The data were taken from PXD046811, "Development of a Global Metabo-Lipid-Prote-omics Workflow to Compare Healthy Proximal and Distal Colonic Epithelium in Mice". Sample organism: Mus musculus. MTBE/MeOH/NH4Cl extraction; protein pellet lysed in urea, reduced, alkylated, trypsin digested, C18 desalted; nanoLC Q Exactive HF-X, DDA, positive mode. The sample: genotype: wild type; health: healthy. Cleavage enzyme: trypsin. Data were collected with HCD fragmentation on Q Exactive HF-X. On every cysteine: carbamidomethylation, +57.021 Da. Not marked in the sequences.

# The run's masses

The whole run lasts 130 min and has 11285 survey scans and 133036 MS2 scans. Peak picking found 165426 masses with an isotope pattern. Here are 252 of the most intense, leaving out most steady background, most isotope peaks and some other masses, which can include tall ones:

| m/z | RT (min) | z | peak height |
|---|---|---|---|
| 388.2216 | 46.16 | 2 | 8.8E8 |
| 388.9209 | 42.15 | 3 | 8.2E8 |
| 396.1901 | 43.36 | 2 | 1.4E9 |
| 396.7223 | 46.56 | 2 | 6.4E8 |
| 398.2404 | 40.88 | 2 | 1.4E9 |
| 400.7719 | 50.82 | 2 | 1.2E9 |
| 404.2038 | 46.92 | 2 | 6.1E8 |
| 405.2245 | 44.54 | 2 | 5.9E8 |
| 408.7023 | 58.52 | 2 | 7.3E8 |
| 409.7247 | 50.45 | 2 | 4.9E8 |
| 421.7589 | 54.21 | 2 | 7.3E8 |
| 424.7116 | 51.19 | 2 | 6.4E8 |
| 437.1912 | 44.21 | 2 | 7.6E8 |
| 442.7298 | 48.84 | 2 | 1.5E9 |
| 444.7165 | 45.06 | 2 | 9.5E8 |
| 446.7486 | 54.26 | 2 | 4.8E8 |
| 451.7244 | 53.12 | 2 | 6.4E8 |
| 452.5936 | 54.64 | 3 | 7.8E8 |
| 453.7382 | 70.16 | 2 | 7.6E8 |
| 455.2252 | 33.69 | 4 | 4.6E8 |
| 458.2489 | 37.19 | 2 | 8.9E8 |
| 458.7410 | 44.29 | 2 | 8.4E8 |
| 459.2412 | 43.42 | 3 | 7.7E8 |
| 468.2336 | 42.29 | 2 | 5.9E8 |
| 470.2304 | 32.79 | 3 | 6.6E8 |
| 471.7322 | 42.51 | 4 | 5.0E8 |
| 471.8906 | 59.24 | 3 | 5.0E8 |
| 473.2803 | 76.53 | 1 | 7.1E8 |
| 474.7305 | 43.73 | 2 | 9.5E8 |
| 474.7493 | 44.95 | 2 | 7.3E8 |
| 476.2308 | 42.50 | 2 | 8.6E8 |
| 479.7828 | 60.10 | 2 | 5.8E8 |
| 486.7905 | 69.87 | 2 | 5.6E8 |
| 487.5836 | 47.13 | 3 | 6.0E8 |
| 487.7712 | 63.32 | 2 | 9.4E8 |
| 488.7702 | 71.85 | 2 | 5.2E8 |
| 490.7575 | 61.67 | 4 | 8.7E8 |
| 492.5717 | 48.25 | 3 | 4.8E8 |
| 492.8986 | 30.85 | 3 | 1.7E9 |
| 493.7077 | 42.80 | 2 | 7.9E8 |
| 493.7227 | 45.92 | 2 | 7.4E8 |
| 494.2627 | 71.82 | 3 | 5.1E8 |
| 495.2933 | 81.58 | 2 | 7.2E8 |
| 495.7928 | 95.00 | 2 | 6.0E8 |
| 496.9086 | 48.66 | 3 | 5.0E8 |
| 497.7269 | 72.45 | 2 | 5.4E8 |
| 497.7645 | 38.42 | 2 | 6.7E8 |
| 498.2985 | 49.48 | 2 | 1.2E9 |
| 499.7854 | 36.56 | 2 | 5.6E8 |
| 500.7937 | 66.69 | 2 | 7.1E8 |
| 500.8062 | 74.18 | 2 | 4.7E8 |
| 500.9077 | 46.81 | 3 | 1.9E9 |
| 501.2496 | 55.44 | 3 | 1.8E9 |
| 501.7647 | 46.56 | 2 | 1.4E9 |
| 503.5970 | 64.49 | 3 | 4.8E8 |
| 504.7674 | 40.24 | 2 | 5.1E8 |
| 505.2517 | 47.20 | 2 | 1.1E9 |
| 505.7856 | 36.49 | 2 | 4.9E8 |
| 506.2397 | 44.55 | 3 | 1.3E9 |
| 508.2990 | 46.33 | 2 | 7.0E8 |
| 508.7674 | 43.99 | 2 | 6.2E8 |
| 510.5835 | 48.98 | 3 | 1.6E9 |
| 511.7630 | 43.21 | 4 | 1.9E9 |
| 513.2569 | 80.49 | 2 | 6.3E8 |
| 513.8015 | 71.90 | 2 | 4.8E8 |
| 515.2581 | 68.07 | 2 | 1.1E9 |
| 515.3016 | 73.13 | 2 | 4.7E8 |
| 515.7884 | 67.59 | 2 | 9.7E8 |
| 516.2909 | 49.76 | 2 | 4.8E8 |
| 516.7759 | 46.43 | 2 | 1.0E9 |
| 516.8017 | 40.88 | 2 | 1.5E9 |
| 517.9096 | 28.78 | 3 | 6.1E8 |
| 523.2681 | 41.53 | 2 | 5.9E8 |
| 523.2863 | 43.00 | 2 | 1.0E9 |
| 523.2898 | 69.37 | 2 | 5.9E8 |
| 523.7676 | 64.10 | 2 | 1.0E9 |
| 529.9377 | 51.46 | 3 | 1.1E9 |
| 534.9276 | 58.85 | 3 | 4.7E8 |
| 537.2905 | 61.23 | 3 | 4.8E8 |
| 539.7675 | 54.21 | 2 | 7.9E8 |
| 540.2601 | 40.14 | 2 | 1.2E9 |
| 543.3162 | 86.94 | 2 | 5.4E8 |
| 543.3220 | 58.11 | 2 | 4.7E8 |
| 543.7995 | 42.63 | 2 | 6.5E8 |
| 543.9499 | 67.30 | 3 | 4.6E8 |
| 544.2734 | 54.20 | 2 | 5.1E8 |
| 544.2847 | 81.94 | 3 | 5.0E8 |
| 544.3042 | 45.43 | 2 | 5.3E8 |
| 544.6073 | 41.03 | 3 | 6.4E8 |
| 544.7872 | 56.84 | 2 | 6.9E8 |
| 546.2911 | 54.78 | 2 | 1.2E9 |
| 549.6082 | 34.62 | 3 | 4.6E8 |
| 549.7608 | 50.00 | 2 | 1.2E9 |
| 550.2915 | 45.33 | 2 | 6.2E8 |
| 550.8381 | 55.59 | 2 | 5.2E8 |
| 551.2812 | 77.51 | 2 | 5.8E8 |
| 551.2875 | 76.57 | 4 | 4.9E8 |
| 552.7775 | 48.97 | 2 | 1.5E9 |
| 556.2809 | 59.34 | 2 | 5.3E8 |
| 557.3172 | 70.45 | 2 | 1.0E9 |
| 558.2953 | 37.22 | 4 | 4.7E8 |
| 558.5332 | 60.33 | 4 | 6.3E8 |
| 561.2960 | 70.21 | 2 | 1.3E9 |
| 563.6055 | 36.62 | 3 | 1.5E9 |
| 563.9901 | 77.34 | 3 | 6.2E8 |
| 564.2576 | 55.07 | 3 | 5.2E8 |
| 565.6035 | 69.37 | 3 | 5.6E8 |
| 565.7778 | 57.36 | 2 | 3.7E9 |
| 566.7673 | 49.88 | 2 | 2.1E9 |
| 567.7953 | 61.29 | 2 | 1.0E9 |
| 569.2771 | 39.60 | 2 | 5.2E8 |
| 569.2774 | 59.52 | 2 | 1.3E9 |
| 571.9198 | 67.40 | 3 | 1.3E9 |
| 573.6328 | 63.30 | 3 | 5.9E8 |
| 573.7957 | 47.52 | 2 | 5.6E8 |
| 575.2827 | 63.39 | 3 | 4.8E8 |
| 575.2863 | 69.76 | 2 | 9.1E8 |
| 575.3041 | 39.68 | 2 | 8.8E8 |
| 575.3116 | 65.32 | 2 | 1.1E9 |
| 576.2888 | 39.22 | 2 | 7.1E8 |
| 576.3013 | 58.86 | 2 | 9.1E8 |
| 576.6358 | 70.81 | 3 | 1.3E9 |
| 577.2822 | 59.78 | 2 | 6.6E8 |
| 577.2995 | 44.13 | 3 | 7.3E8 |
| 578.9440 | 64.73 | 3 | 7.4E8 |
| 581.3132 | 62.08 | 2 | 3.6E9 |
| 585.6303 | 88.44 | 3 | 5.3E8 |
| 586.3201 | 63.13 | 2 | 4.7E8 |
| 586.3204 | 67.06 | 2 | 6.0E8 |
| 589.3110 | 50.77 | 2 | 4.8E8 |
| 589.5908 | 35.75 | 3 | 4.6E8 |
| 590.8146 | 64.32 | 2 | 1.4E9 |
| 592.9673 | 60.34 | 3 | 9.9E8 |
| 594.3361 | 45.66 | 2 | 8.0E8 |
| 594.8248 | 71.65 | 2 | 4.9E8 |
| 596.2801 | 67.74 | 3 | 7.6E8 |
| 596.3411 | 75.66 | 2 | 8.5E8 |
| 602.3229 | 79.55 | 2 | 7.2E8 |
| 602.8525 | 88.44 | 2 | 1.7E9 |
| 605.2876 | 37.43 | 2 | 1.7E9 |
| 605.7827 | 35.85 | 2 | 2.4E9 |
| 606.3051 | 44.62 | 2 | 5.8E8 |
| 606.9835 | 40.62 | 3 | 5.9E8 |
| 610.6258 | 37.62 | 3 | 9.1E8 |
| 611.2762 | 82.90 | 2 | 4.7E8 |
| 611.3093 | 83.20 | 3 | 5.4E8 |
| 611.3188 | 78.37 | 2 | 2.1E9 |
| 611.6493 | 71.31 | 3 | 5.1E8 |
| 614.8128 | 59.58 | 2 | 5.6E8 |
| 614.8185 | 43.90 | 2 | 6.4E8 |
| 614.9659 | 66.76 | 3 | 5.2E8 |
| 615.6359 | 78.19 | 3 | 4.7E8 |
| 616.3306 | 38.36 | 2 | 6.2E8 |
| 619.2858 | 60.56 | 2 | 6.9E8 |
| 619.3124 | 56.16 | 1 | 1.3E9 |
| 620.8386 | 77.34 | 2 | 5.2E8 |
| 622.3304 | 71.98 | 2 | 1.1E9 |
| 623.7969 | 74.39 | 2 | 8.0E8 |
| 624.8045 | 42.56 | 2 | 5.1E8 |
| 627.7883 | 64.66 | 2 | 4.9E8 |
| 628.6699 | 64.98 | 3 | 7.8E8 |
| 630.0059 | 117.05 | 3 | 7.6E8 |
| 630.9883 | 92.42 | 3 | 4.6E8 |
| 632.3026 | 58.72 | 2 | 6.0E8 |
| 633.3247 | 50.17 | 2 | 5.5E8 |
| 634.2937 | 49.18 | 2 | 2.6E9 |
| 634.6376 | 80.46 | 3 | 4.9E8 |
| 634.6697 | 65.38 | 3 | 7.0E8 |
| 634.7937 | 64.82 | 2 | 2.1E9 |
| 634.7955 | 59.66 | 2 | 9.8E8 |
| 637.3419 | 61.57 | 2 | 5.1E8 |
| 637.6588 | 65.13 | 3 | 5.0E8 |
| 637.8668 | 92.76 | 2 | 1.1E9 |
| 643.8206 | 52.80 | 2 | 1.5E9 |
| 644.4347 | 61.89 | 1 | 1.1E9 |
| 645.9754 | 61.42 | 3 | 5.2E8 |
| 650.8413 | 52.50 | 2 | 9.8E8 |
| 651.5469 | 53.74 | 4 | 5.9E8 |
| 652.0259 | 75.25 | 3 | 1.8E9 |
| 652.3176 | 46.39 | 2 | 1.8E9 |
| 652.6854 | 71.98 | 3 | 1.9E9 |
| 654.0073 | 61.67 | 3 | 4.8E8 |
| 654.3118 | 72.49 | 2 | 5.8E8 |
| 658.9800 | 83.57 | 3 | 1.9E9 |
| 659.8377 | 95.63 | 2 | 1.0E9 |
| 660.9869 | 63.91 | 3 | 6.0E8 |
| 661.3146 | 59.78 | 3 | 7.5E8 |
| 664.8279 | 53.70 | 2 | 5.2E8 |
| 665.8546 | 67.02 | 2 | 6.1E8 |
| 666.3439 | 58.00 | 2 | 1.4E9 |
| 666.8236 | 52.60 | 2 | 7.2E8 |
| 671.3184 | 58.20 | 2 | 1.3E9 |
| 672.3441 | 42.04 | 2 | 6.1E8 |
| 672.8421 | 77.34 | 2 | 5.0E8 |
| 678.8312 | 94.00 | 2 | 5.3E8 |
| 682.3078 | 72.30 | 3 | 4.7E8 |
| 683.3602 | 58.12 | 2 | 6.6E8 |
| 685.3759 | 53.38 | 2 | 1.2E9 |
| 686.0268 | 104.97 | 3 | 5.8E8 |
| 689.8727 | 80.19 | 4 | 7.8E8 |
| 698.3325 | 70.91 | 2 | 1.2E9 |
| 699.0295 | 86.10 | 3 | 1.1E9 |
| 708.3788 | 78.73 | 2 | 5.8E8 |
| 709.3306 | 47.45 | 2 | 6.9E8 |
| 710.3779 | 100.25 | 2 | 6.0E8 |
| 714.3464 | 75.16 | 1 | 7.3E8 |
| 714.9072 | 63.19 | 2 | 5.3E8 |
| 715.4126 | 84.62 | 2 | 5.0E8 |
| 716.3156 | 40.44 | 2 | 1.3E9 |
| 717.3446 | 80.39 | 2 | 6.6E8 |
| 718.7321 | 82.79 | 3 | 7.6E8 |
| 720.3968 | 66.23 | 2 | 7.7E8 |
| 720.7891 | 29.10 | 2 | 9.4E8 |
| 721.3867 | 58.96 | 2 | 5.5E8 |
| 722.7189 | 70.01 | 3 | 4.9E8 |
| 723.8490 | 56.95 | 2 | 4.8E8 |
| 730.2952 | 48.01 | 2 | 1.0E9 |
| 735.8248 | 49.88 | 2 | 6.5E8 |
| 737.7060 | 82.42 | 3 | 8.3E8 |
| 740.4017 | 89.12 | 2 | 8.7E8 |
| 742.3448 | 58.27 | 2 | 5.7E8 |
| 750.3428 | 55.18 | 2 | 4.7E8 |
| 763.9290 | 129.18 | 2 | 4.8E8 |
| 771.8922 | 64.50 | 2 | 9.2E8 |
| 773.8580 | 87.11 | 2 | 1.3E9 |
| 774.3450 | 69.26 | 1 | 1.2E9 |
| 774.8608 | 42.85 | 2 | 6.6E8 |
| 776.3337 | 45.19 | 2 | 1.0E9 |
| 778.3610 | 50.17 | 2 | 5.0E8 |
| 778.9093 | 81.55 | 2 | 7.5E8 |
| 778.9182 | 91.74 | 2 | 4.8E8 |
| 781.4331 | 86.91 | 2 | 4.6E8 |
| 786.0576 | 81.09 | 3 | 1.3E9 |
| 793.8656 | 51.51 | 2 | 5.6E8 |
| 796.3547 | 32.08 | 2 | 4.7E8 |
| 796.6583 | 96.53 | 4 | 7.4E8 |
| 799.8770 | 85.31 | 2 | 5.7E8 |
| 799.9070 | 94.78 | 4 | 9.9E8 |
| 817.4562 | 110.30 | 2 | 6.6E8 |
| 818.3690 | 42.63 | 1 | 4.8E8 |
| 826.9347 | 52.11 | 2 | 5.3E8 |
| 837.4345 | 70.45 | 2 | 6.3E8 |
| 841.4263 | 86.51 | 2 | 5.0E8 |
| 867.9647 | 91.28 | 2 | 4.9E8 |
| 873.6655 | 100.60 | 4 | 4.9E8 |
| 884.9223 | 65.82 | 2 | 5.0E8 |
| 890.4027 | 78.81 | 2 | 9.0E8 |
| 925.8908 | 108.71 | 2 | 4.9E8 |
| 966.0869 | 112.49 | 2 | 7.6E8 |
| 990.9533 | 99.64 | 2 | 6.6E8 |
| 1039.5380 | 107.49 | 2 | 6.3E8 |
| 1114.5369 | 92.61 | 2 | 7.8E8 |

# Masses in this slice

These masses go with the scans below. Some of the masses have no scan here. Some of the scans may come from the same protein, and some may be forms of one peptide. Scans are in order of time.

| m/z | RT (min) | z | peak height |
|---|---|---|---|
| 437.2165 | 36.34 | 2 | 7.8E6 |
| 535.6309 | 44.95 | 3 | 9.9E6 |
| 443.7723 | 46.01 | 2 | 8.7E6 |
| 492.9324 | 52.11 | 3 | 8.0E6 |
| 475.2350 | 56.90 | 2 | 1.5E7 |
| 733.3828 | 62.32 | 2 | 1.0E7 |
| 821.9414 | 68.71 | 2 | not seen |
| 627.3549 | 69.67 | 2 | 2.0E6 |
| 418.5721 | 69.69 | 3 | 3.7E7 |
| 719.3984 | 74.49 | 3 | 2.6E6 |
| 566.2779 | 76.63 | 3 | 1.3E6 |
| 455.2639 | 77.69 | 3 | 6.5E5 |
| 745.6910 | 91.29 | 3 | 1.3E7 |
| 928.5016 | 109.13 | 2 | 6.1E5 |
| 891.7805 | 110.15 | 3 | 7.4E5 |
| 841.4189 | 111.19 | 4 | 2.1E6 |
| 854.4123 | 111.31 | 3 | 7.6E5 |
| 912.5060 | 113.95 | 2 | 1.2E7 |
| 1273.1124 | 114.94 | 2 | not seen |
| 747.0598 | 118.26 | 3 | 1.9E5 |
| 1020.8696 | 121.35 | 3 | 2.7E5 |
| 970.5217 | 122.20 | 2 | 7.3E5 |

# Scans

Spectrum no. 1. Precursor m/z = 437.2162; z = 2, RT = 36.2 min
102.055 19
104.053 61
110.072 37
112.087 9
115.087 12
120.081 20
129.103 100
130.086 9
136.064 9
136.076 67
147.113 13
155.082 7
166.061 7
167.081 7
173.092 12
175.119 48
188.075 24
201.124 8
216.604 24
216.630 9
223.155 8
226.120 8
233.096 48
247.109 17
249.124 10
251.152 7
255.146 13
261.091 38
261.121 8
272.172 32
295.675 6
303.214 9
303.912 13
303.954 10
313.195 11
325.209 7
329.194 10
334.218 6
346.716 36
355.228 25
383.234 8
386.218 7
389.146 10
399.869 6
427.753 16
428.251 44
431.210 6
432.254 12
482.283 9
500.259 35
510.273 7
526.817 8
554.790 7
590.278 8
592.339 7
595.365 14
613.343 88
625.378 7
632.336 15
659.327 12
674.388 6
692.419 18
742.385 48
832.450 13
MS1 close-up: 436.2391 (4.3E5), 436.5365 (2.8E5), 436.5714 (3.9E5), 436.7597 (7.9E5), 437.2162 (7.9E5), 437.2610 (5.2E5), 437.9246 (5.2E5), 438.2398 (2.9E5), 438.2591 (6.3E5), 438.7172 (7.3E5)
Explained peaks: 175.119 [y1 +R], 272.172 [y2 +P], 386.218 [y3 +N], 500.259 [y4 +N], 613.343 [y5 +L], 742.385 [y6 +E], 261.091 [b2 +ME], 255.146 [y2-NH3], 233.096 [a2], 102.055 [imm(E)], 104.053 [imm(M)], 112.087 [imm(R-NH3)]
Best candidate: MELNNPR
Conf.: very strong
Alternative assignments: none in contention

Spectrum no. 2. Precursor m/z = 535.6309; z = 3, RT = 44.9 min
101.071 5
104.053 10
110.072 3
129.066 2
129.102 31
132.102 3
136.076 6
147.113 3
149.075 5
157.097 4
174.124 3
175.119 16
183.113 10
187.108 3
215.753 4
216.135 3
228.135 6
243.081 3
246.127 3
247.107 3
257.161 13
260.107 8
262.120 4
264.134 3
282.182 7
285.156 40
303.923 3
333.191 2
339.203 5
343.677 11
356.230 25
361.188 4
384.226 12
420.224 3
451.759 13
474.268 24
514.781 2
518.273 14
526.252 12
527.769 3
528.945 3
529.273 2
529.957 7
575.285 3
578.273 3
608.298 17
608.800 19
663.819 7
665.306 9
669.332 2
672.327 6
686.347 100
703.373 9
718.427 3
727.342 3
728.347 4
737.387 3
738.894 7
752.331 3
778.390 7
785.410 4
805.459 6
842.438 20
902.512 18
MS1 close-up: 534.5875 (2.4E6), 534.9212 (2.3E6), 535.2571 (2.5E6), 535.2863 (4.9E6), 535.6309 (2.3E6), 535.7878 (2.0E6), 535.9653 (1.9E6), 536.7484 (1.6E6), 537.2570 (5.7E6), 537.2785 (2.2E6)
Explained peaks: 132.102 [y1 +I], 718.427 [y6], 805.459 [y7 +S], 902.512 [y8 +P], 451.759 [y8^2+], 738.894 [y14^2+], 575.285 [b6], 703.373 [b7 +K], 737.387 [b14^2+], 183.113 [b2-NH3], 686.347 [b7-NH3], 343.677 [b7-NH3^2+], 529.957 [precursor-NH3^3+], 136.076 [imm(Y)]
Best candidate: KANSSSKPSLRPGYI
Conf.: strong
Alternative assignments: none in contention

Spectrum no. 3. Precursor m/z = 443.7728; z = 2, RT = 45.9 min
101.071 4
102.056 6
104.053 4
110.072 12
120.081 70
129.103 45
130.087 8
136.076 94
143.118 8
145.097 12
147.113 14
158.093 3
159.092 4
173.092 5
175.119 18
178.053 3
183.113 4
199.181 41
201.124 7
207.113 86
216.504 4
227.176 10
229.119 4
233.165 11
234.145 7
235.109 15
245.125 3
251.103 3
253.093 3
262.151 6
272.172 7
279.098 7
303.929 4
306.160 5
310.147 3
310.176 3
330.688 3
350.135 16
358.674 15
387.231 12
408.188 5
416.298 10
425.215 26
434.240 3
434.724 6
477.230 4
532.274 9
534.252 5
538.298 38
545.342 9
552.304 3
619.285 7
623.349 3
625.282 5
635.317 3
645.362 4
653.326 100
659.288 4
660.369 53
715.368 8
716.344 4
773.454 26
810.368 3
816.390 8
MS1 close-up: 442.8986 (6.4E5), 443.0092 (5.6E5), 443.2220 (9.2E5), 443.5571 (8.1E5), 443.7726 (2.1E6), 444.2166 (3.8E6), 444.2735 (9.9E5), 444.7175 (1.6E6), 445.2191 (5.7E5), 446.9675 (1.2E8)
Explained peaks: 147.113 [y1 +K], 416.298 [y3 +LR], 545.342 [y4 +E], 660.369 [y5 +D], 330.688 [y5^2+], 773.454 [y6 +L], 387.231 [y6^2+], 227.176 [b2 +IL], 129.103 [y1-H2O], 130.087 [y1-NH3], 199.181 [a2], 102.056 [imm(E)]
Best candidate: ILDELRK
Conf.: very strong
Alternative assignments: none in contention

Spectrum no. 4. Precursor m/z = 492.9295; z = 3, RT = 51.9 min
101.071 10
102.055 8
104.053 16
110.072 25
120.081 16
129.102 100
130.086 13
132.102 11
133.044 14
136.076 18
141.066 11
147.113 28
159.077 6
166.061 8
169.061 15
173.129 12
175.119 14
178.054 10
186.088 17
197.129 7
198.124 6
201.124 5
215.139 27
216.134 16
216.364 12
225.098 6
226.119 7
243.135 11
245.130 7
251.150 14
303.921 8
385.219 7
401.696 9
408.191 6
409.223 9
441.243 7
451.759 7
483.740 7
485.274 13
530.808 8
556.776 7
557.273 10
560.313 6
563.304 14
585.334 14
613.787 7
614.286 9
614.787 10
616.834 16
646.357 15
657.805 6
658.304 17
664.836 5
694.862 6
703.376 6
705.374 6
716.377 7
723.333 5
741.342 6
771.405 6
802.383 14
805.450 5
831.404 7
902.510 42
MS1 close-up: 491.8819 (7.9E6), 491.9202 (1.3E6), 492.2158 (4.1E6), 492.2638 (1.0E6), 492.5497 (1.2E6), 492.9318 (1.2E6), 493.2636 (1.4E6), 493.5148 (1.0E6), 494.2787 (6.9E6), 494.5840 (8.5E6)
Against scan 2, the neutral mass is about 128.10 Da lighter. The peaks in common include that scan's y1, y7, y8 and y8^2+.
Explained peaks: 132.102 [y1 +I], 805.450 [y7], 902.510 [y8 +P], 451.759 [y8^2+], 646.357 [y12^2+], 703.376 [y13^2+ +N], 186.088 [b2 +AN], 563.304 [b11^2+], 694.862 [y13-NH3^2+], 169.061 [b2-NH3], 557.273 [b6-H2O], 664.836 [b13-NH3^2+], 136.076 [imm(Y)]
Best candidate: ANSSSKPSLRPGYI
Conf.: strong
Alternative assignments: none in contention

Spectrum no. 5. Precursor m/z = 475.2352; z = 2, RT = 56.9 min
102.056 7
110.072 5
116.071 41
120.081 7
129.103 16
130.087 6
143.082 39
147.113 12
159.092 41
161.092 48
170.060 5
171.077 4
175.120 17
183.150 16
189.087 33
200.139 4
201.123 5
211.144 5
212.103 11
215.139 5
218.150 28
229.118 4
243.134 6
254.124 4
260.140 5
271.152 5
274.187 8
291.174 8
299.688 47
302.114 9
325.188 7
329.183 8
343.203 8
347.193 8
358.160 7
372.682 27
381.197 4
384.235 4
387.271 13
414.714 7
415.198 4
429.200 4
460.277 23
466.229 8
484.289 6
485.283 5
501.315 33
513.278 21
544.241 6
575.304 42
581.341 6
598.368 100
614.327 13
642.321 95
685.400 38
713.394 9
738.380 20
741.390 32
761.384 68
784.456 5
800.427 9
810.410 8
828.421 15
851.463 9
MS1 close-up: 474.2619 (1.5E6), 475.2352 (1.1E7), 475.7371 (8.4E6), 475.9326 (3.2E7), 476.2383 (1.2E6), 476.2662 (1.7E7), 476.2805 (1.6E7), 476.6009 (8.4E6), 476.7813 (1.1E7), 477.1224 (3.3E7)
Explained peaks: 147.113 [y1 +K], 218.150 [y2 +A], 347.193 [y3 +E], 460.277 [y4 +L], 575.304 [y5 +D], 761.384 [y6 +W], 381.197 [y6^2+], 189.087 [b2 +ST], 129.103 [y1-H2O], 130.087 [y1-NH3], 200.139 [y2-H2O], 201.123 [y2-NH3], 329.183 [y3-H2O], 372.682 [y6-NH3^2+], 171.077 [b2-H2O], 161.092 [a2], 466.229 [precursor-H2O^2+], 358.160 [int DLE], 415.198 [int WDL], 429.200 [int DLEA], 544.241 [int WDLE], 102.056 [imm(E)], 159.092 [imm(W)]
Best candidate: STWDLEAK
Conf.: very strong
Alternative assignments: none in contention

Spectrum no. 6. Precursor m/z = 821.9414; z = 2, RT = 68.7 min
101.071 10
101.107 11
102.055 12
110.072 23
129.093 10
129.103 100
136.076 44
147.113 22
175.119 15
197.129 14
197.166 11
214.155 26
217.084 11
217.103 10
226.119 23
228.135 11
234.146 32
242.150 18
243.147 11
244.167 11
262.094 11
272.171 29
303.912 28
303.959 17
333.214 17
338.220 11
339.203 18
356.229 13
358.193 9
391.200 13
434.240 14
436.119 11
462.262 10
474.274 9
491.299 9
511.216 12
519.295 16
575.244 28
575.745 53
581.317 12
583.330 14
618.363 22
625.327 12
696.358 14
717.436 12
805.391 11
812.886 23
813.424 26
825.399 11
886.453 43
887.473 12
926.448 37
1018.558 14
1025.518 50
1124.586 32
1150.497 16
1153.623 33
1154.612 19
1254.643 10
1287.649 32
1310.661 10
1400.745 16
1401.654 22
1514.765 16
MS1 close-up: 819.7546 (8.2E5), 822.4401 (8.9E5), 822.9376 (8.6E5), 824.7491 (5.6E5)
Explained peaks: 147.113 [y1 +K], 234.146 [y2 +S], 333.214 [y3 +V], 462.262 [y4 +E], 625.327 [y5 +Y], 696.358 [y6 +A], 825.399 [y7 +E], 926.448 [y8 +T], 1025.518 [y9 +V], 1124.586 [y10 +V], 1287.649 [y11 +Y], 1400.745 [y12 +L], 1514.765 [y13 +N], 243.147 [b2 +KN], 356.229 [b3 +L], 519.295 [b4 +Y], 618.363 [b5 +V], 717.436 [b6 +V], 1018.558 [b9 +TEA], 1310.661 [b11 +YE], 129.103 [y1-H2O], 226.119 [b2-NH3], 338.220 [b3-H2O], 339.203 [b3-NH3], 101.107 [a1], 491.299 [a4], 813.424 [precursor-NH3^2+], 228.135 [int NL], 391.200 [int NLY], 102.055 [imm(E)], 136.076 [imm(Y)]
Best candidate: KNLYVVTEAYEVSK
Conf.: very strong
Alternative assignments: none in contention

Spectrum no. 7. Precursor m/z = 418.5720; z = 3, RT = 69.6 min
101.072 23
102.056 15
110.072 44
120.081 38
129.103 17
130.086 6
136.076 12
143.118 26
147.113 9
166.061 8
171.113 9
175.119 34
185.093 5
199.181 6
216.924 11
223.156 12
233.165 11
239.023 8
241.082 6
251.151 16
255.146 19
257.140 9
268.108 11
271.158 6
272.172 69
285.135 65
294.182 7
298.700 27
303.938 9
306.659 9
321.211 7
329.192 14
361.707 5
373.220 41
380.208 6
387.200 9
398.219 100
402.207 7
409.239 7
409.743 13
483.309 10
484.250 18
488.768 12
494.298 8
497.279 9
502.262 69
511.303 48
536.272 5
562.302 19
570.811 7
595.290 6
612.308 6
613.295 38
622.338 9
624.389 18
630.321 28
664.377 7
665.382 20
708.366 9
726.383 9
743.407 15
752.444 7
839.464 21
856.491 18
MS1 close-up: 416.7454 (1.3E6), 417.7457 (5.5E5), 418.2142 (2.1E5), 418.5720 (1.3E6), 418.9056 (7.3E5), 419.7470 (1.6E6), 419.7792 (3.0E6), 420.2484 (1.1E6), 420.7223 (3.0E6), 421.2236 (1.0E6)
Explained peaks: 175.119 [y1 +R], 272.172 [y2 +P], 373.220 [y3 +T], 502.262 [y4 +E], 630.321 [y5 +Q], 743.407 [y6 +L], 856.491 [y7 +I], 497.279 [y8^2+ +H], 570.811 [y9^2+ +F], 398.219 [b3 +LFH], 511.303 [b4 +I], 624.389 [b5 +L], 752.444 [b6 +Q], 255.146 [y2-NH3], 484.250 [y4-H2O], 612.308 [y5-H2O], 613.295 [y5-NH3], 306.659 [y5-H2O^2+], 726.383 [y6-NH3], 839.464 [y7-NH3], 488.768 [y8-NH3^2+], 562.302 [y9-NH3^2+], 380.208 [b3-H2O], 233.165 [a2], 483.309 [a4], 223.156 [int HI-CO], 251.151 [int HI], 257.140 [int FH-CO], 285.135 [int FH], 101.072 [imm(Q)], 102.056 [imm(E)], 110.072 [imm(H)], 120.081 [imm(F)]
Best candidate: LFHILQETPR
Conf.: very strong
Alternative assignments: none in contention

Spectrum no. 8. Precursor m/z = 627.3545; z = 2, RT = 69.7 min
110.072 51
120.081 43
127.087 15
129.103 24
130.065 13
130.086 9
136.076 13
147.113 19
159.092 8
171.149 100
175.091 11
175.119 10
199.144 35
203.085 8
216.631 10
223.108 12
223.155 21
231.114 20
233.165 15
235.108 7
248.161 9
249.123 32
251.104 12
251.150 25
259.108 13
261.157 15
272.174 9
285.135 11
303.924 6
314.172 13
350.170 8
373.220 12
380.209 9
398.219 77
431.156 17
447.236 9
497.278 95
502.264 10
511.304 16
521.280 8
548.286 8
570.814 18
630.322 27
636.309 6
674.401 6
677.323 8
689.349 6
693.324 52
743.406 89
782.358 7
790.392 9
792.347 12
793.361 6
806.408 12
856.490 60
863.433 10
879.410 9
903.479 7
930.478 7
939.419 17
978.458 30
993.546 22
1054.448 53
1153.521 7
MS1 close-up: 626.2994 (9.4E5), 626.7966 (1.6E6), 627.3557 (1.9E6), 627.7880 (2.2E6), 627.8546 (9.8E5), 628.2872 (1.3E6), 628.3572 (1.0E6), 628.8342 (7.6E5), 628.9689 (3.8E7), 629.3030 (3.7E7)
Same neutral mass as scan 7, in a different charge state and at about the same time. Shared peaks include scan 7's y2, y3, y4, y5, y6, y7, y8^2+ and y9^2+.
Explained peaks: 175.119 [y1 +R], 272.174 [y2 +P], 373.220 [y3 +T], 502.264 [y4 +E], 630.322 [y5 +Q], 743.406 [y6 +L], 856.490 [y7 +I], 993.546 [y8 +H], 497.278 [y8^2+], 570.814 [y9^2+ +F], 398.219 [b3 +LFH], 511.304 [b4 +I], 380.209 [b3-H2O], 233.165 [a2], 223.155 [int HI-CO], 251.150 [int HI], 285.135 [int FH], 110.072 [imm(H)], 120.081 [imm(F)]
Best candidate: LFHILQETPR
Conf.: very strong
Alternative assignments: none in contention

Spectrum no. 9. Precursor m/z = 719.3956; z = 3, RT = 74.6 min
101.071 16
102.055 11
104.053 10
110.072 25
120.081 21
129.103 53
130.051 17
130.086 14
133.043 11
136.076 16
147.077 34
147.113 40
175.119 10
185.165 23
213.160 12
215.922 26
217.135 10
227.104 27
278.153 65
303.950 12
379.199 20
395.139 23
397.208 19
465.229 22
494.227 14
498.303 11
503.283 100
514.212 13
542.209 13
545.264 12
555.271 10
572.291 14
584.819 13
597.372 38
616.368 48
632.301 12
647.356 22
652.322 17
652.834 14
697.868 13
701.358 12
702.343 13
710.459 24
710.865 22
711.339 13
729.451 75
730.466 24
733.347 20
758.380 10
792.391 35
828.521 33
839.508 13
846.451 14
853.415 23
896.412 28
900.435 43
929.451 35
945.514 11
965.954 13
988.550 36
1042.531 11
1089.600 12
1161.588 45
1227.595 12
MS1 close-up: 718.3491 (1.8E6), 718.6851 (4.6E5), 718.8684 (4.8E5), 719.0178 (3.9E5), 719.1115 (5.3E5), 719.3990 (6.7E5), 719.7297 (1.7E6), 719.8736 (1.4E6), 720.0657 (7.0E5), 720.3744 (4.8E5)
Explained peaks: 147.113 [y1 +K], 503.283 [y5], 616.368 [y6 +L], 729.451 [y7 +I], 828.521 [y8 +V], 988.550 [y9 +C], 1089.600 [y10 +T], 498.303 [b4], 597.372 [b5 +V], 710.459 [b6 +I], 839.508 [b7 +E], 584.819 [b10^2+ +NNT], 129.103 [y1-H2O], 130.086 [y1-NH3], 120.081 [b2-H2O^2+], 101.071 [imm(Q)], 102.055 [imm(E)], 133.043 [imm(C(cam))]
Best candidate: KQQLVIENNTCVILPSATK
Conf.: very strong
Alternative assignments: none in contention

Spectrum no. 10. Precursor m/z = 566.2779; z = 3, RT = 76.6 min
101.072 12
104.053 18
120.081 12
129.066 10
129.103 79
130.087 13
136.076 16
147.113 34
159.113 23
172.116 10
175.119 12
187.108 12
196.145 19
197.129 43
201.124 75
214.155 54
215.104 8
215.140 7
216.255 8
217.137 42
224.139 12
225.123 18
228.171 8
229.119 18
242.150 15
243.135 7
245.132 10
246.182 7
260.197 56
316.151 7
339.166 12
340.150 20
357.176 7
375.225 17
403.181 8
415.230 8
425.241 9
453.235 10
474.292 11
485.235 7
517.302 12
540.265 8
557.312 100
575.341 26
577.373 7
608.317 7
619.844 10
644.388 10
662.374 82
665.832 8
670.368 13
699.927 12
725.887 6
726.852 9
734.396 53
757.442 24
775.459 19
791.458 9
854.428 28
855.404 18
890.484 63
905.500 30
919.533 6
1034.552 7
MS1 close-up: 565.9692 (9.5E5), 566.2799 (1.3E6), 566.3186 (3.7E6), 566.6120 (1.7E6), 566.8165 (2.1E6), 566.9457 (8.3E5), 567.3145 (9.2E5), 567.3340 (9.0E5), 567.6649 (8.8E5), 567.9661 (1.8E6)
Explained peaks: 147.113 [y1 +K], 415.230 [y5], 726.852 [y14^2+], 245.132 [b2 +ML], 129.103 [y1-H2O], 130.087 [y1-NH3], 187.108 [y2-NH3], 217.137 [a2], 101.072 [imm(Q)], 104.053 [imm(M)]
Best candidate: MLELNQLGHMDGPGGK
Conf.: weak
Alternative assignments: none in contention
Likely co-fragmented peptide: QIDLSTVDLK (2+), giving 242.150 [b2], 260.197 [y2], 357.176 [b3], 375.225 [y3], 474.292 [y4], 575.341 [y5], 662.374 [y6], 775.459 [y7], 890.484 [y8]

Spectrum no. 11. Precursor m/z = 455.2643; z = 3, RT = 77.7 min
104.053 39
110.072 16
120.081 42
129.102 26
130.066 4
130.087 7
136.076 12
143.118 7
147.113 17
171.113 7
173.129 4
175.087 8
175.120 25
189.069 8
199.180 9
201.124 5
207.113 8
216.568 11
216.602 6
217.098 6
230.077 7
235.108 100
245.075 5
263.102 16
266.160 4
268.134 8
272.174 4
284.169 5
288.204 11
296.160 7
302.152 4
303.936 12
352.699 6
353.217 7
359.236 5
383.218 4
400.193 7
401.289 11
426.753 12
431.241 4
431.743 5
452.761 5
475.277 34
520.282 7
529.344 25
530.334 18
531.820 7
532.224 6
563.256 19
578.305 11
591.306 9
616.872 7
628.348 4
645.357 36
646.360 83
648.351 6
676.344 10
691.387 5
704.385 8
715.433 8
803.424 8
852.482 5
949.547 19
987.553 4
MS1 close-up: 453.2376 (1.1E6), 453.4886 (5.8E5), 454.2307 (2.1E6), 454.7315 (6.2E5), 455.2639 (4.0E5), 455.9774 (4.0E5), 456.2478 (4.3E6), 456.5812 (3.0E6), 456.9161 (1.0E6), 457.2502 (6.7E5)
Explained peaks: 147.113 [y1 +K], 715.433 [y6], 852.482 [y7 +H], 426.753 [y7^2+], 949.547 [y8 +P], 475.277 [y8^2+], 531.820 [y9^2+ +L], 616.872 [y11^2+ +GL], 189.069 [b2 +MG], 302.152 [b3 +L], 129.102 [y1-H2O], 130.087 [y1-NH3], 104.053 [imm(M)], 110.072 [imm(H)]
Best candidate: MGLLPHQVELVK
Conf.: weak
Alternative assignments: MGILPHQVELVK, weak
These differ only by I and L, which have the same mass.
Likely co-fragmented peptide: DRQYLLFFHK (3+), giving 400.193 [b3], 431.241 [y3], 563.256 [b4], 578.305 [y4], 676.344 [b5]

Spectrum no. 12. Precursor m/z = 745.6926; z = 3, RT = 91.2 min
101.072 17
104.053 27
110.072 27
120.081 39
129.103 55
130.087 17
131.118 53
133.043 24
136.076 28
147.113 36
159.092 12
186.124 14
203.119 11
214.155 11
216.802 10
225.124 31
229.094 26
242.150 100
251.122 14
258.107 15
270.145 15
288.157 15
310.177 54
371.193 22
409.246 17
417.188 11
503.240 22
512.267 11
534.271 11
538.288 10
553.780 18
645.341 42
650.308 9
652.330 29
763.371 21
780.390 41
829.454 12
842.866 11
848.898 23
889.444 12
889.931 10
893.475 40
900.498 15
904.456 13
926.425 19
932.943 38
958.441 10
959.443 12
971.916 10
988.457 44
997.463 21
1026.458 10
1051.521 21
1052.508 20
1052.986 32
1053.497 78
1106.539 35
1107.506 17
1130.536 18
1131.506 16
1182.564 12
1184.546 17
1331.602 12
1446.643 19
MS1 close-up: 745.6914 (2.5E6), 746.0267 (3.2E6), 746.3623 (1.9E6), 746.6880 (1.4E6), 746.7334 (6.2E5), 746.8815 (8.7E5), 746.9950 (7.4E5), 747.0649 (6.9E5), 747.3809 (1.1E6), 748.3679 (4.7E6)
Explained peaks: 147.113 [y1 +K], 310.177 [y2 +Y], 409.246 [y3 +V], 538.288 [y4 +E], 652.330 [y5 +N], 780.390 [y6 +Q], 893.475 [y7 +L], 1053.497 [y8 +C], 1184.546 [y9 +M], 1446.643 [y11 +DF], 848.898 [y13^2+ +HL], 932.943 [y15^2+ +PA], 997.463 [y16^2+ +E], 242.150 [b2 +IQ], 371.193 [b3 +E], 904.456 [b8], 1051.521 [b9 +F], 1182.564 [b10 +M], 129.103 [y1-H2O], 130.087 [y1-NH3], 988.457 [y16-H2O^2+], 1052.986 [y17-NH3^2+], 225.124 [b2-NH3], 214.155 [a2], 258.107 [int QE], 534.271 [int PAHLD], 101.072 [imm(Q)], 104.053 [imm(M)], 110.072 [imm(H)], 120.081 [imm(F)], 133.043 [imm(C(cam))], 136.076 [imm(Y)]
Best candidate: IQEPAHLDFMCLQNEVYK
Conf.: very strong
Alternative assignments: none in contention

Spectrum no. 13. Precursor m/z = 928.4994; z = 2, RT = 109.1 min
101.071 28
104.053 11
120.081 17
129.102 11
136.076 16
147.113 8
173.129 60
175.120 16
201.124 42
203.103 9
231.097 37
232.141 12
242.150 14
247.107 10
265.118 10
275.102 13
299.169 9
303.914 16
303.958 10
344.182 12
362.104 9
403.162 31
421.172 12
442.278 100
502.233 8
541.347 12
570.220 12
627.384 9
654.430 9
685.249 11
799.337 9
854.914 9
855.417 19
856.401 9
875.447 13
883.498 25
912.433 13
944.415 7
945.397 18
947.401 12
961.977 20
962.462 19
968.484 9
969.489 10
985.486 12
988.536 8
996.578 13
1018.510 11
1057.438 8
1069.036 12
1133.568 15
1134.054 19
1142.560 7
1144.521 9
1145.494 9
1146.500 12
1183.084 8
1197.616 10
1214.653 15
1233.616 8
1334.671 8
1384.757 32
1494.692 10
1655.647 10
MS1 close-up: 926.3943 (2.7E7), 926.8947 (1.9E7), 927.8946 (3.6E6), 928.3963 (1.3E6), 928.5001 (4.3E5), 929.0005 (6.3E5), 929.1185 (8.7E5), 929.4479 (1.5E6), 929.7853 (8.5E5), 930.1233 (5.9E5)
Explained peaks: 175.120 [y1 +R], 232.141 [y2 +G], 442.278 [y4 +PI], 541.347 [y5 +V], 654.430 [y6 +I], 883.498 [y8 +ND], 996.578 [y9 +I], 1214.653 [y10 +W[+31.9898]], 1384.757 [y12 +GL], 231.097 [b2 +TE], 344.182 [b3 +L], 1197.616 [y10-NH3], 203.103 [a2], 299.169 [int LQG], 101.071 [imm(Q)]
Best candidate: TELQGLW[+31.9898]INDIVPIGR
Conf.: strong
Alternative assignments: none in contention

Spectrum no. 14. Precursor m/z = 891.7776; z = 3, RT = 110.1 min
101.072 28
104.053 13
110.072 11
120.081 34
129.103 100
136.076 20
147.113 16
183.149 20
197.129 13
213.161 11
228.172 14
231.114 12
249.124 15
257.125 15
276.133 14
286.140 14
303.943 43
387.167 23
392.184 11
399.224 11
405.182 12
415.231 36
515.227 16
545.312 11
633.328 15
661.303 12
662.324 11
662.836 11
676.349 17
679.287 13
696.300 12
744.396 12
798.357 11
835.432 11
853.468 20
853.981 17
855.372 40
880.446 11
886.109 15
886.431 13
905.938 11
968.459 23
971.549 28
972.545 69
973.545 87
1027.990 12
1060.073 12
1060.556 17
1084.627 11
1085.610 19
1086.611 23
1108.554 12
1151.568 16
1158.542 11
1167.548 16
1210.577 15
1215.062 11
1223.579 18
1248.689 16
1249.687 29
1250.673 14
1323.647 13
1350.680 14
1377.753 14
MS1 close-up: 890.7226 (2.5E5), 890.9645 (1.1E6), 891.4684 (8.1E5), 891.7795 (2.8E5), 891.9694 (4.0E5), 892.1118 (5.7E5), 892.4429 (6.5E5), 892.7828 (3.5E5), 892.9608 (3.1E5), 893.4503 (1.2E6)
Explained peaks: 147.113 [y1 +K], 415.231 [y5], 661.303 [y7 +MD], 798.357 [y8 +H], 855.372 [y9 +G], 968.459 [y10 +L], 1210.577 [y12 +NQ], 1323.647 [y13 +L], 662.324 [y13^2+], 905.938 [y17^2+], 1027.990 [y19^2+ +LM], 1223.579 [y22^2+ +LYD], 228.172 [b2 +KV], 1108.554 [b9], 1350.680 [b11 +LE], 1158.542 [b20^2+], 129.103 [y1-H2O], 1215.062 [y22-NH3^2+], 886.109 [precursor-NH3^3+], 392.184 [int LYD], 101.072 [imm(Q)], 104.053 [imm(M)], 110.072 [imm(H)], 136.076 [imm(Y)]
Best candidate: KVLYDLMNMLELNQLGHMDGPGGK
Conf.: very strong
Alternative assignments: none in contention
Likely co-fragmented peptide: EFQQYLPVVMGPLMK (2+), giving 545.312 [y5], 676.349 [y6], 696.300 [b5], 971.549 [y9], 1084.627 [y10]

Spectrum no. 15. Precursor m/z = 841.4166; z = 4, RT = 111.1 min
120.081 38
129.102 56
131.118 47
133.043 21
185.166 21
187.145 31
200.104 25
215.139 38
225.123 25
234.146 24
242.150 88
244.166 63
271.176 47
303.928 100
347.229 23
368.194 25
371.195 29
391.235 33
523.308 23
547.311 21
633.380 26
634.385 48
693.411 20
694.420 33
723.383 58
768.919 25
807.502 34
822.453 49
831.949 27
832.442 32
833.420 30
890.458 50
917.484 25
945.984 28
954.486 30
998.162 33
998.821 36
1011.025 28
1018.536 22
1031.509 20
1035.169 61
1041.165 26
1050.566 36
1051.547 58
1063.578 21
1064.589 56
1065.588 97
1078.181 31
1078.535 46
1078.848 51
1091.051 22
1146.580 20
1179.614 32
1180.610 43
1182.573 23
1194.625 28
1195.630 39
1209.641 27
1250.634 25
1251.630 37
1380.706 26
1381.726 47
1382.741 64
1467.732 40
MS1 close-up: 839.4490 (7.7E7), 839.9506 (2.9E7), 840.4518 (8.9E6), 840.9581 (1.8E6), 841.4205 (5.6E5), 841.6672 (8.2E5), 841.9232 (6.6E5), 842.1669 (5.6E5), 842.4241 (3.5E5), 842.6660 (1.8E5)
Compared with scan 12, the neutral mass is about 1127.58 Da heavier. The peaks in common include that scan's b2, b3 and b10.
Explained peaks: 234.146 [y2 +SK], 347.229 [y3 +L], 547.311 [y5 +AE], 917.484 [y8 +EQL], 1018.536 [y9 +T], 1146.580 [y10 +Q], 768.919 [y13^2+ +VYK], 890.458 [y15^2+ +NE], 954.486 [y16^2+ +Q], 1011.025 [y17^2+ +L], 1091.051 [y18^2+ +C], 998.162 [y25^3+], 1041.165 [y26^3+ +E], 242.150 [b2 +IQ], 371.195 [b3 +E], 1182.573 [b10], 129.102 [y1-H2O], 945.984 [y16-NH3^2+], 225.123 [b2-NH3], 120.081 [imm(F)], 133.043 [imm(C(cam))]
Best candidate: IQEPAHLDFMCLQNEVYKQTEQLAELSK
Conf.: strong
Alternative assignments: none in contention
Likely co-fragmented peptide: ITSEAEDLVANFFPK (2+), giving 215.139 [b2], 244.166 [y2], 391.235 [y3], 723.383 [y6], 822.453 [y7], 1050.566 [y9], 1250.634 [y11]

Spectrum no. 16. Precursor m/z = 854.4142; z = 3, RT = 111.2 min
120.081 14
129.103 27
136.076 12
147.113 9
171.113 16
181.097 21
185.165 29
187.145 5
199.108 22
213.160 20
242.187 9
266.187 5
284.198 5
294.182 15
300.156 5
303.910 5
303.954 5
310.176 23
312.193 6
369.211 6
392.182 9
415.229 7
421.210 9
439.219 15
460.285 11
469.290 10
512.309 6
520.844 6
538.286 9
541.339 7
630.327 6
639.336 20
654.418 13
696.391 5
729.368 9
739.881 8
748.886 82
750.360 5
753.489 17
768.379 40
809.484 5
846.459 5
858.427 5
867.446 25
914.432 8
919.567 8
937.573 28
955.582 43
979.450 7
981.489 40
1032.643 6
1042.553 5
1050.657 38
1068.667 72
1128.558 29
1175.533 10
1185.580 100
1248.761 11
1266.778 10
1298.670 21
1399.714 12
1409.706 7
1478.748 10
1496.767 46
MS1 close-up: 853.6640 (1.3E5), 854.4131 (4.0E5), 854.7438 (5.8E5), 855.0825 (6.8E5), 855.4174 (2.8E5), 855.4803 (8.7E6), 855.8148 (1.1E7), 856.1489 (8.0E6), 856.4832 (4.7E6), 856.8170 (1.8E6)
Explained peaks: 147.113 [y1 +K], 415.229 [y5], 979.450 [y18^2+], 213.160 [b2 +VL], 129.103 [y1-H2O], 185.165 [a2], 136.076 [imm(Y)]
Best candidate: VLYDLMNMLELNQLGHM[+15.9949]DGPGGK
Conf.: very weak
Alternative assignments: VLYDLM[+15.9949]NMLELNQLGHMDGPGGK, very weak; VLYDLMNM[+15.9949]LELNQLGHMDGPGGK, very weak
The peaks do not settle the modification site.

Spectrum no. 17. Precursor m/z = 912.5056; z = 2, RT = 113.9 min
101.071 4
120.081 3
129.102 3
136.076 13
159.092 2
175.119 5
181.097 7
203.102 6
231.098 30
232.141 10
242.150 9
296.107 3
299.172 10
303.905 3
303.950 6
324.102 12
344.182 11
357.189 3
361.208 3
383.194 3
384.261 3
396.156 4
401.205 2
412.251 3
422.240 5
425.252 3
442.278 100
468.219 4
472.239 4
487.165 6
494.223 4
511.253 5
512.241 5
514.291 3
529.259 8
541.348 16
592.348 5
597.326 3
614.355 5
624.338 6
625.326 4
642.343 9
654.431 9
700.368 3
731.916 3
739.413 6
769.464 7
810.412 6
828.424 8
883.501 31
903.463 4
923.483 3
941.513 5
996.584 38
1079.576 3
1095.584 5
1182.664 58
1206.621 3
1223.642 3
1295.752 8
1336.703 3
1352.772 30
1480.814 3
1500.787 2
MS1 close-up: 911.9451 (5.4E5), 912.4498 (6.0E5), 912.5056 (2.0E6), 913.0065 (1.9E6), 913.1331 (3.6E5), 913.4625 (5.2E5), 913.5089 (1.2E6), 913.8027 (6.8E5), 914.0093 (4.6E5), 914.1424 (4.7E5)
Against scan 13, this peptide measures about 31.99 Da lighter. Shared peaks include scan 13's b3, y1, y2, y4, y5, y6, y8 and y9. Shifted by that mass: scan 13's y10 to 1182.664, y12 to 1352.772.
Explained peaks: 175.119 [y1 +R], 232.141 [y2 +G], 442.278 [y4 +PI], 541.348 [y5 +V], 654.431 [y6 +I], 769.464 [y7 +D], 883.501 [y8 +N], 996.584 [y9 +I], 1182.664 [y10 +W], 1295.752 [y11 +L], 1352.772 [y12 +G], 1480.814 [y13 +Q], 231.098 [b2 +TE], 344.182 [b3 +L], 472.239 [b4 +Q], 529.259 [b5 +G], 642.343 [b6 +L], 828.424 [b7 +W], 941.513 [b8 +I], 425.252 [y4-NH3], 731.916 [y13-H2O^2+], 511.253 [b5-H2O], 512.241 [b5-NH3], 624.338 [b6-H2O], 625.326 [b6-NH3], 810.412 [b7-H2O], 203.102 [a2], 614.355 [a6], 242.150 [int LQ], 299.172 [int LQG], 101.071 [imm(Q)], 159.092 [imm(W)]
Best candidate: TELQGLWINDIVPIGR
Conf.: very strong
Alternative assignments: none in contention

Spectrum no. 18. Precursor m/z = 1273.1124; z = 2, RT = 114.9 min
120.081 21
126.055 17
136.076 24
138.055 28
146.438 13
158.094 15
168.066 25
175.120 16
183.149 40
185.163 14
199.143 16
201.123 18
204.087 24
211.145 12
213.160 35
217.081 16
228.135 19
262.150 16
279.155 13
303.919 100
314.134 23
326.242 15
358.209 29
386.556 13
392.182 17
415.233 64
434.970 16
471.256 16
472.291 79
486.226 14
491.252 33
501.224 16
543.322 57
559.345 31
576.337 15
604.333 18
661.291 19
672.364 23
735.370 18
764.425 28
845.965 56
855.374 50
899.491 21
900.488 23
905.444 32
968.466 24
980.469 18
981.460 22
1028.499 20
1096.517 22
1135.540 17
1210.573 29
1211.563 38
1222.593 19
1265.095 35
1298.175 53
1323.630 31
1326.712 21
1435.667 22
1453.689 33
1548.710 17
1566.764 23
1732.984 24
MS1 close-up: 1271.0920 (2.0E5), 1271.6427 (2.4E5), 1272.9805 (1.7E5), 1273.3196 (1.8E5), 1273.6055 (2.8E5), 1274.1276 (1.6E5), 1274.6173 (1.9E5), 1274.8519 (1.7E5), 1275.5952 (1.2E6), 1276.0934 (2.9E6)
Compared with scan 14, the neutral mass is about 128.10 Da lighter. Shared peaks include scan 14's y5, y7, y9, y10, y12 and y13. Shifted by that mass: that scan's b9 to 980.469 (b8 here), b11 to 1222.593 (b10 here).
Explained peaks: 358.209 [y4], 415.233 [y5 +G], 661.291 [y7 +MD], 855.374 [y9 +GH], 968.466 [y10 +L], 1096.517 [y11 +Q], 1210.573 [y12 +N], 1323.630 [y13 +L], 213.160 [b2 +VL], 491.252 [b4 +YD], 604.333 [b5 +L], 735.370 [b6 +M], 980.469 [b8 +NM], 1222.593 [b10 +LE], 1435.667 [y14-NH3], 185.163 [a2], 576.337 [a5], 392.182 [int LYD], 136.076 [imm(Y)]
Best candidate: VLYDLMNMLELNQLGHMDGPGGK
Conf.: very strong
Alternative assignments: none in contention

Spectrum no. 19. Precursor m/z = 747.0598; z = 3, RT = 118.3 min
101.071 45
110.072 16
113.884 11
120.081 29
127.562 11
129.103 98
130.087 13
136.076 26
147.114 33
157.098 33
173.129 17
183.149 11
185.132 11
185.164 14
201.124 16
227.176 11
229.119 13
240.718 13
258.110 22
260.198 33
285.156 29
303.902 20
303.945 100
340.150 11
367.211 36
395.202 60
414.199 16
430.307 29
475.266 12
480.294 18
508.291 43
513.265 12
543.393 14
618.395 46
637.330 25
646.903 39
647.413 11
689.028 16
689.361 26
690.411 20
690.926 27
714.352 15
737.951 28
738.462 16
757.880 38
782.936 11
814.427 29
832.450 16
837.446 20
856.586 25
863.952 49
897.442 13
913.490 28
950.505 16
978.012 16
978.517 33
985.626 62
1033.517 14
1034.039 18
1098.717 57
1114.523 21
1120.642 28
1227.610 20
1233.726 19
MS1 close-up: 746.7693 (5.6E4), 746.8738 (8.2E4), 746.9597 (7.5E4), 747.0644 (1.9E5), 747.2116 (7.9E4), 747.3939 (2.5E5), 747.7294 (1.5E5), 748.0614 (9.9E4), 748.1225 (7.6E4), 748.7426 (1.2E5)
Explained peaks: 147.114 [y1 +K], 475.266 [y4 +GDR], 1114.523 [y9], 1227.610 [y10 +L], 757.880 [y13^2+ +SSI], 814.427 [y14^2+ +L], 863.952 [y15^2+ +V], 913.490 [y16^2+ +V], 978.012 [y17^2+ +E], 157.098 [b2 +GV], 285.156 [b3 +Q], 414.199 [b4 +E], 513.265 [b5 +V], 130.087 [y1-NH3], 1033.517 [y18-NH3^2+], 129.103 [a2], 101.071 [imm(Q)], 136.076 [imm(Y)], 978.517 [y17^2+ isotope]
Best candidate: GVQEVVLSSILSM[+15.9949]LYEGDRK
Conf.: very strong
Alternative assignments: none in contention

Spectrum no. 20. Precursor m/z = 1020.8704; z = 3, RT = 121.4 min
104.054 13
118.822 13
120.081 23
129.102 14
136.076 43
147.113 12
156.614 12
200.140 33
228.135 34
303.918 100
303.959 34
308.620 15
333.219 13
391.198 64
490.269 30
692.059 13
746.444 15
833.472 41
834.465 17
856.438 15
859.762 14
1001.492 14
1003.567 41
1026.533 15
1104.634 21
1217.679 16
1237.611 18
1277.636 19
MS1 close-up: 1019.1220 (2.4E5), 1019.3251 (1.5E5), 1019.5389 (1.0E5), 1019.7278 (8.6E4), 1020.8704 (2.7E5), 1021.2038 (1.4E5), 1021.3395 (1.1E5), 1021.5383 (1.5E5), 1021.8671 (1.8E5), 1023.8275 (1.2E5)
Explained peaks: 147.113 [y1 +K], 333.219 [y3 +SV], 746.444 [y7], 833.472 [y8 +S], 1003.567 [y10 +GL], 1104.634 [y11 +T], 228.135 [b2 +NL], 391.198 [b3 +Y], 490.269 [b4 +V], 129.102 [y1-H2O], 1277.636 [y24-NH3^2+], 200.140 [a2], 104.054 [imm(M)], 136.076 [imm(Y)]
Best candidate: NLYVVTEAYEVSKDTMLTGLSSVNLSVK
Conf.: strong
Alternative assignments: none in contention

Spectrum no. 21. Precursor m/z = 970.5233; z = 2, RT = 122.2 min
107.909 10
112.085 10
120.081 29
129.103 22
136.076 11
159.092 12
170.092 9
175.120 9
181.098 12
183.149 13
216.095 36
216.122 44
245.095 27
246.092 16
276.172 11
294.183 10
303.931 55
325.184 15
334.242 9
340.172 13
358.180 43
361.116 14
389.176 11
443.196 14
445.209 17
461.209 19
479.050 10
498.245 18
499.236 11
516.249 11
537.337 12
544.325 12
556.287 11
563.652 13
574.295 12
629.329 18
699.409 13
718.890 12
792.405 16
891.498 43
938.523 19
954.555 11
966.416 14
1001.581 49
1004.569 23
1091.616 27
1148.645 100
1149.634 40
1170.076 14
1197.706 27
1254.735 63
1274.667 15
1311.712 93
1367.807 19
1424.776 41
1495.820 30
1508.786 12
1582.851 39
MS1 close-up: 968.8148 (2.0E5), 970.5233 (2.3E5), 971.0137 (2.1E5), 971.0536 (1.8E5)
Explained peaks: 175.120 [y1 +R], 544.325 [y4 +QQL], 891.498 [y7 +SFL], 1091.616 [y9 +SL], 1148.645 [y10 +G], 1311.712 [y11 +Y], 1424.776 [y12 +L], 1495.820 [y13 +A], 1582.851 [y14 +S], 245.095 [b2 +M[+15.9949]P], 358.180 [b3 +L], 445.209 [b4 +S], 516.249 [b5 +A], 629.329 [b6 +L], 792.405 [b7 +Y], 181.098 [b2-CH4SO], 294.183 [b3-CH4SO], 340.172 [b3-H2O], 498.245 [b5-H2O], 938.523 [precursor-CH4SO^2+], 120.081 [imm(F)], 136.076 [imm(Y)]
Best candidate: M[+15.9949]PLSALYGSLSFLQQLR
Conf.: very strong
Alternative assignments: none in contention
Likely co-fragmented peptide: ISEMLLGPVPPGFVFLPK (2+), giving 461.209 [b4], 1001.581 [y9], 1197.706 [y11], 1367.807 [y13]

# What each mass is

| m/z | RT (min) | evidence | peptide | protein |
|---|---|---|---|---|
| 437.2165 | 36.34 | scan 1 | MELNNPR | Gsdmc2 (or a close relative) |
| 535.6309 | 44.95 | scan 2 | KANSSSKPSLRPGYI | Gsdmc2 |
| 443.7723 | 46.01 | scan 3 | ILDELRK | Gsdmc2 (or a close relative) |
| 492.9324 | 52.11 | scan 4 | ANSSSKPSLRPGYI | Gsdmc2 |
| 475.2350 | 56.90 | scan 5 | STWDLEAK | Gsdmc2 (or a close relative) |
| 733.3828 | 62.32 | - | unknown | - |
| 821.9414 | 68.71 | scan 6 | KNLYVVTEAYEVSK | Gsdmc2 (or a close relative) |
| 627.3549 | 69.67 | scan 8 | LFHILQETPR | Gsdmc2 (or a close relative) |
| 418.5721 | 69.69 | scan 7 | LFHILQETPR | Gsdmc2 (or a close relative) |
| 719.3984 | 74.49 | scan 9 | KQQLVIENNTCVILPSATK | Gsdmc2 (or a close relative) |
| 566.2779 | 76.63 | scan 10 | MLELNQLGHMDGPGGK (uncertain) | Gsdmc2 (or a close relative), if the peptide is right |
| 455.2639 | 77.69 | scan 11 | MGLLPHQVELVK (I or L uncertain) | Gsdmc2 (or a close relative) |
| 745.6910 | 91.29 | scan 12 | IQEPAHLDFMCLQNEVYK | Gsdmc2 |
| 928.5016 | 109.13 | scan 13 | TELQGLW[+31.9898]INDIVPIGR | Gsdmc2 |
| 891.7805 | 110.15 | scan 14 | KVLYDLMNMLELNQLGHMDGPGGK | Gsdmc2 |
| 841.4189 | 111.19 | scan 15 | IQEPAHLDFMCLQNEVYKQTEQLAELSK | Gsdmc2 |
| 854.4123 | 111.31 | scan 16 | VLYDLMNMLELNQLGHM[+15.9949]DGPGGK (only a guess) | Gsdmc2, if the peptide is right |
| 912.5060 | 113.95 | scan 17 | TELQGLWINDIVPIGR | Gsdmc2 |
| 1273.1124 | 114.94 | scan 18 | VLYDLMNMLELNQLGHMDGPGGK | Gsdmc2 |
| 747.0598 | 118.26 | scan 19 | GVQEVVLSSILSM[+15.9949]LYEGDRK | Gsdmc2 |
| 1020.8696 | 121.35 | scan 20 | NLYVVTEAYEVSKDTMLTGLSSVNLSVK | Gsdmc2 |
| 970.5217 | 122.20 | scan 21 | M[+15.9949]PLSALYGSLSFLQQLR | Gsdmc2 |

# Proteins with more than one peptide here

- Scans 1, 2, 3, 4, 5, 6, 7, 8, 9, 11, 12, 13, 14, 15, 17, 18, 19, 20 and 21: 17 peptides of Gasdermin-C2 (Gsdmc2, Q2KHK6). These scans cover residues 35-44, 147-175, 208-226, 249-342, 379-390 and 434-480 of its 480 residues. 7 of the peptides could also come from a close relative. Scans 10 and 16 may belong here too.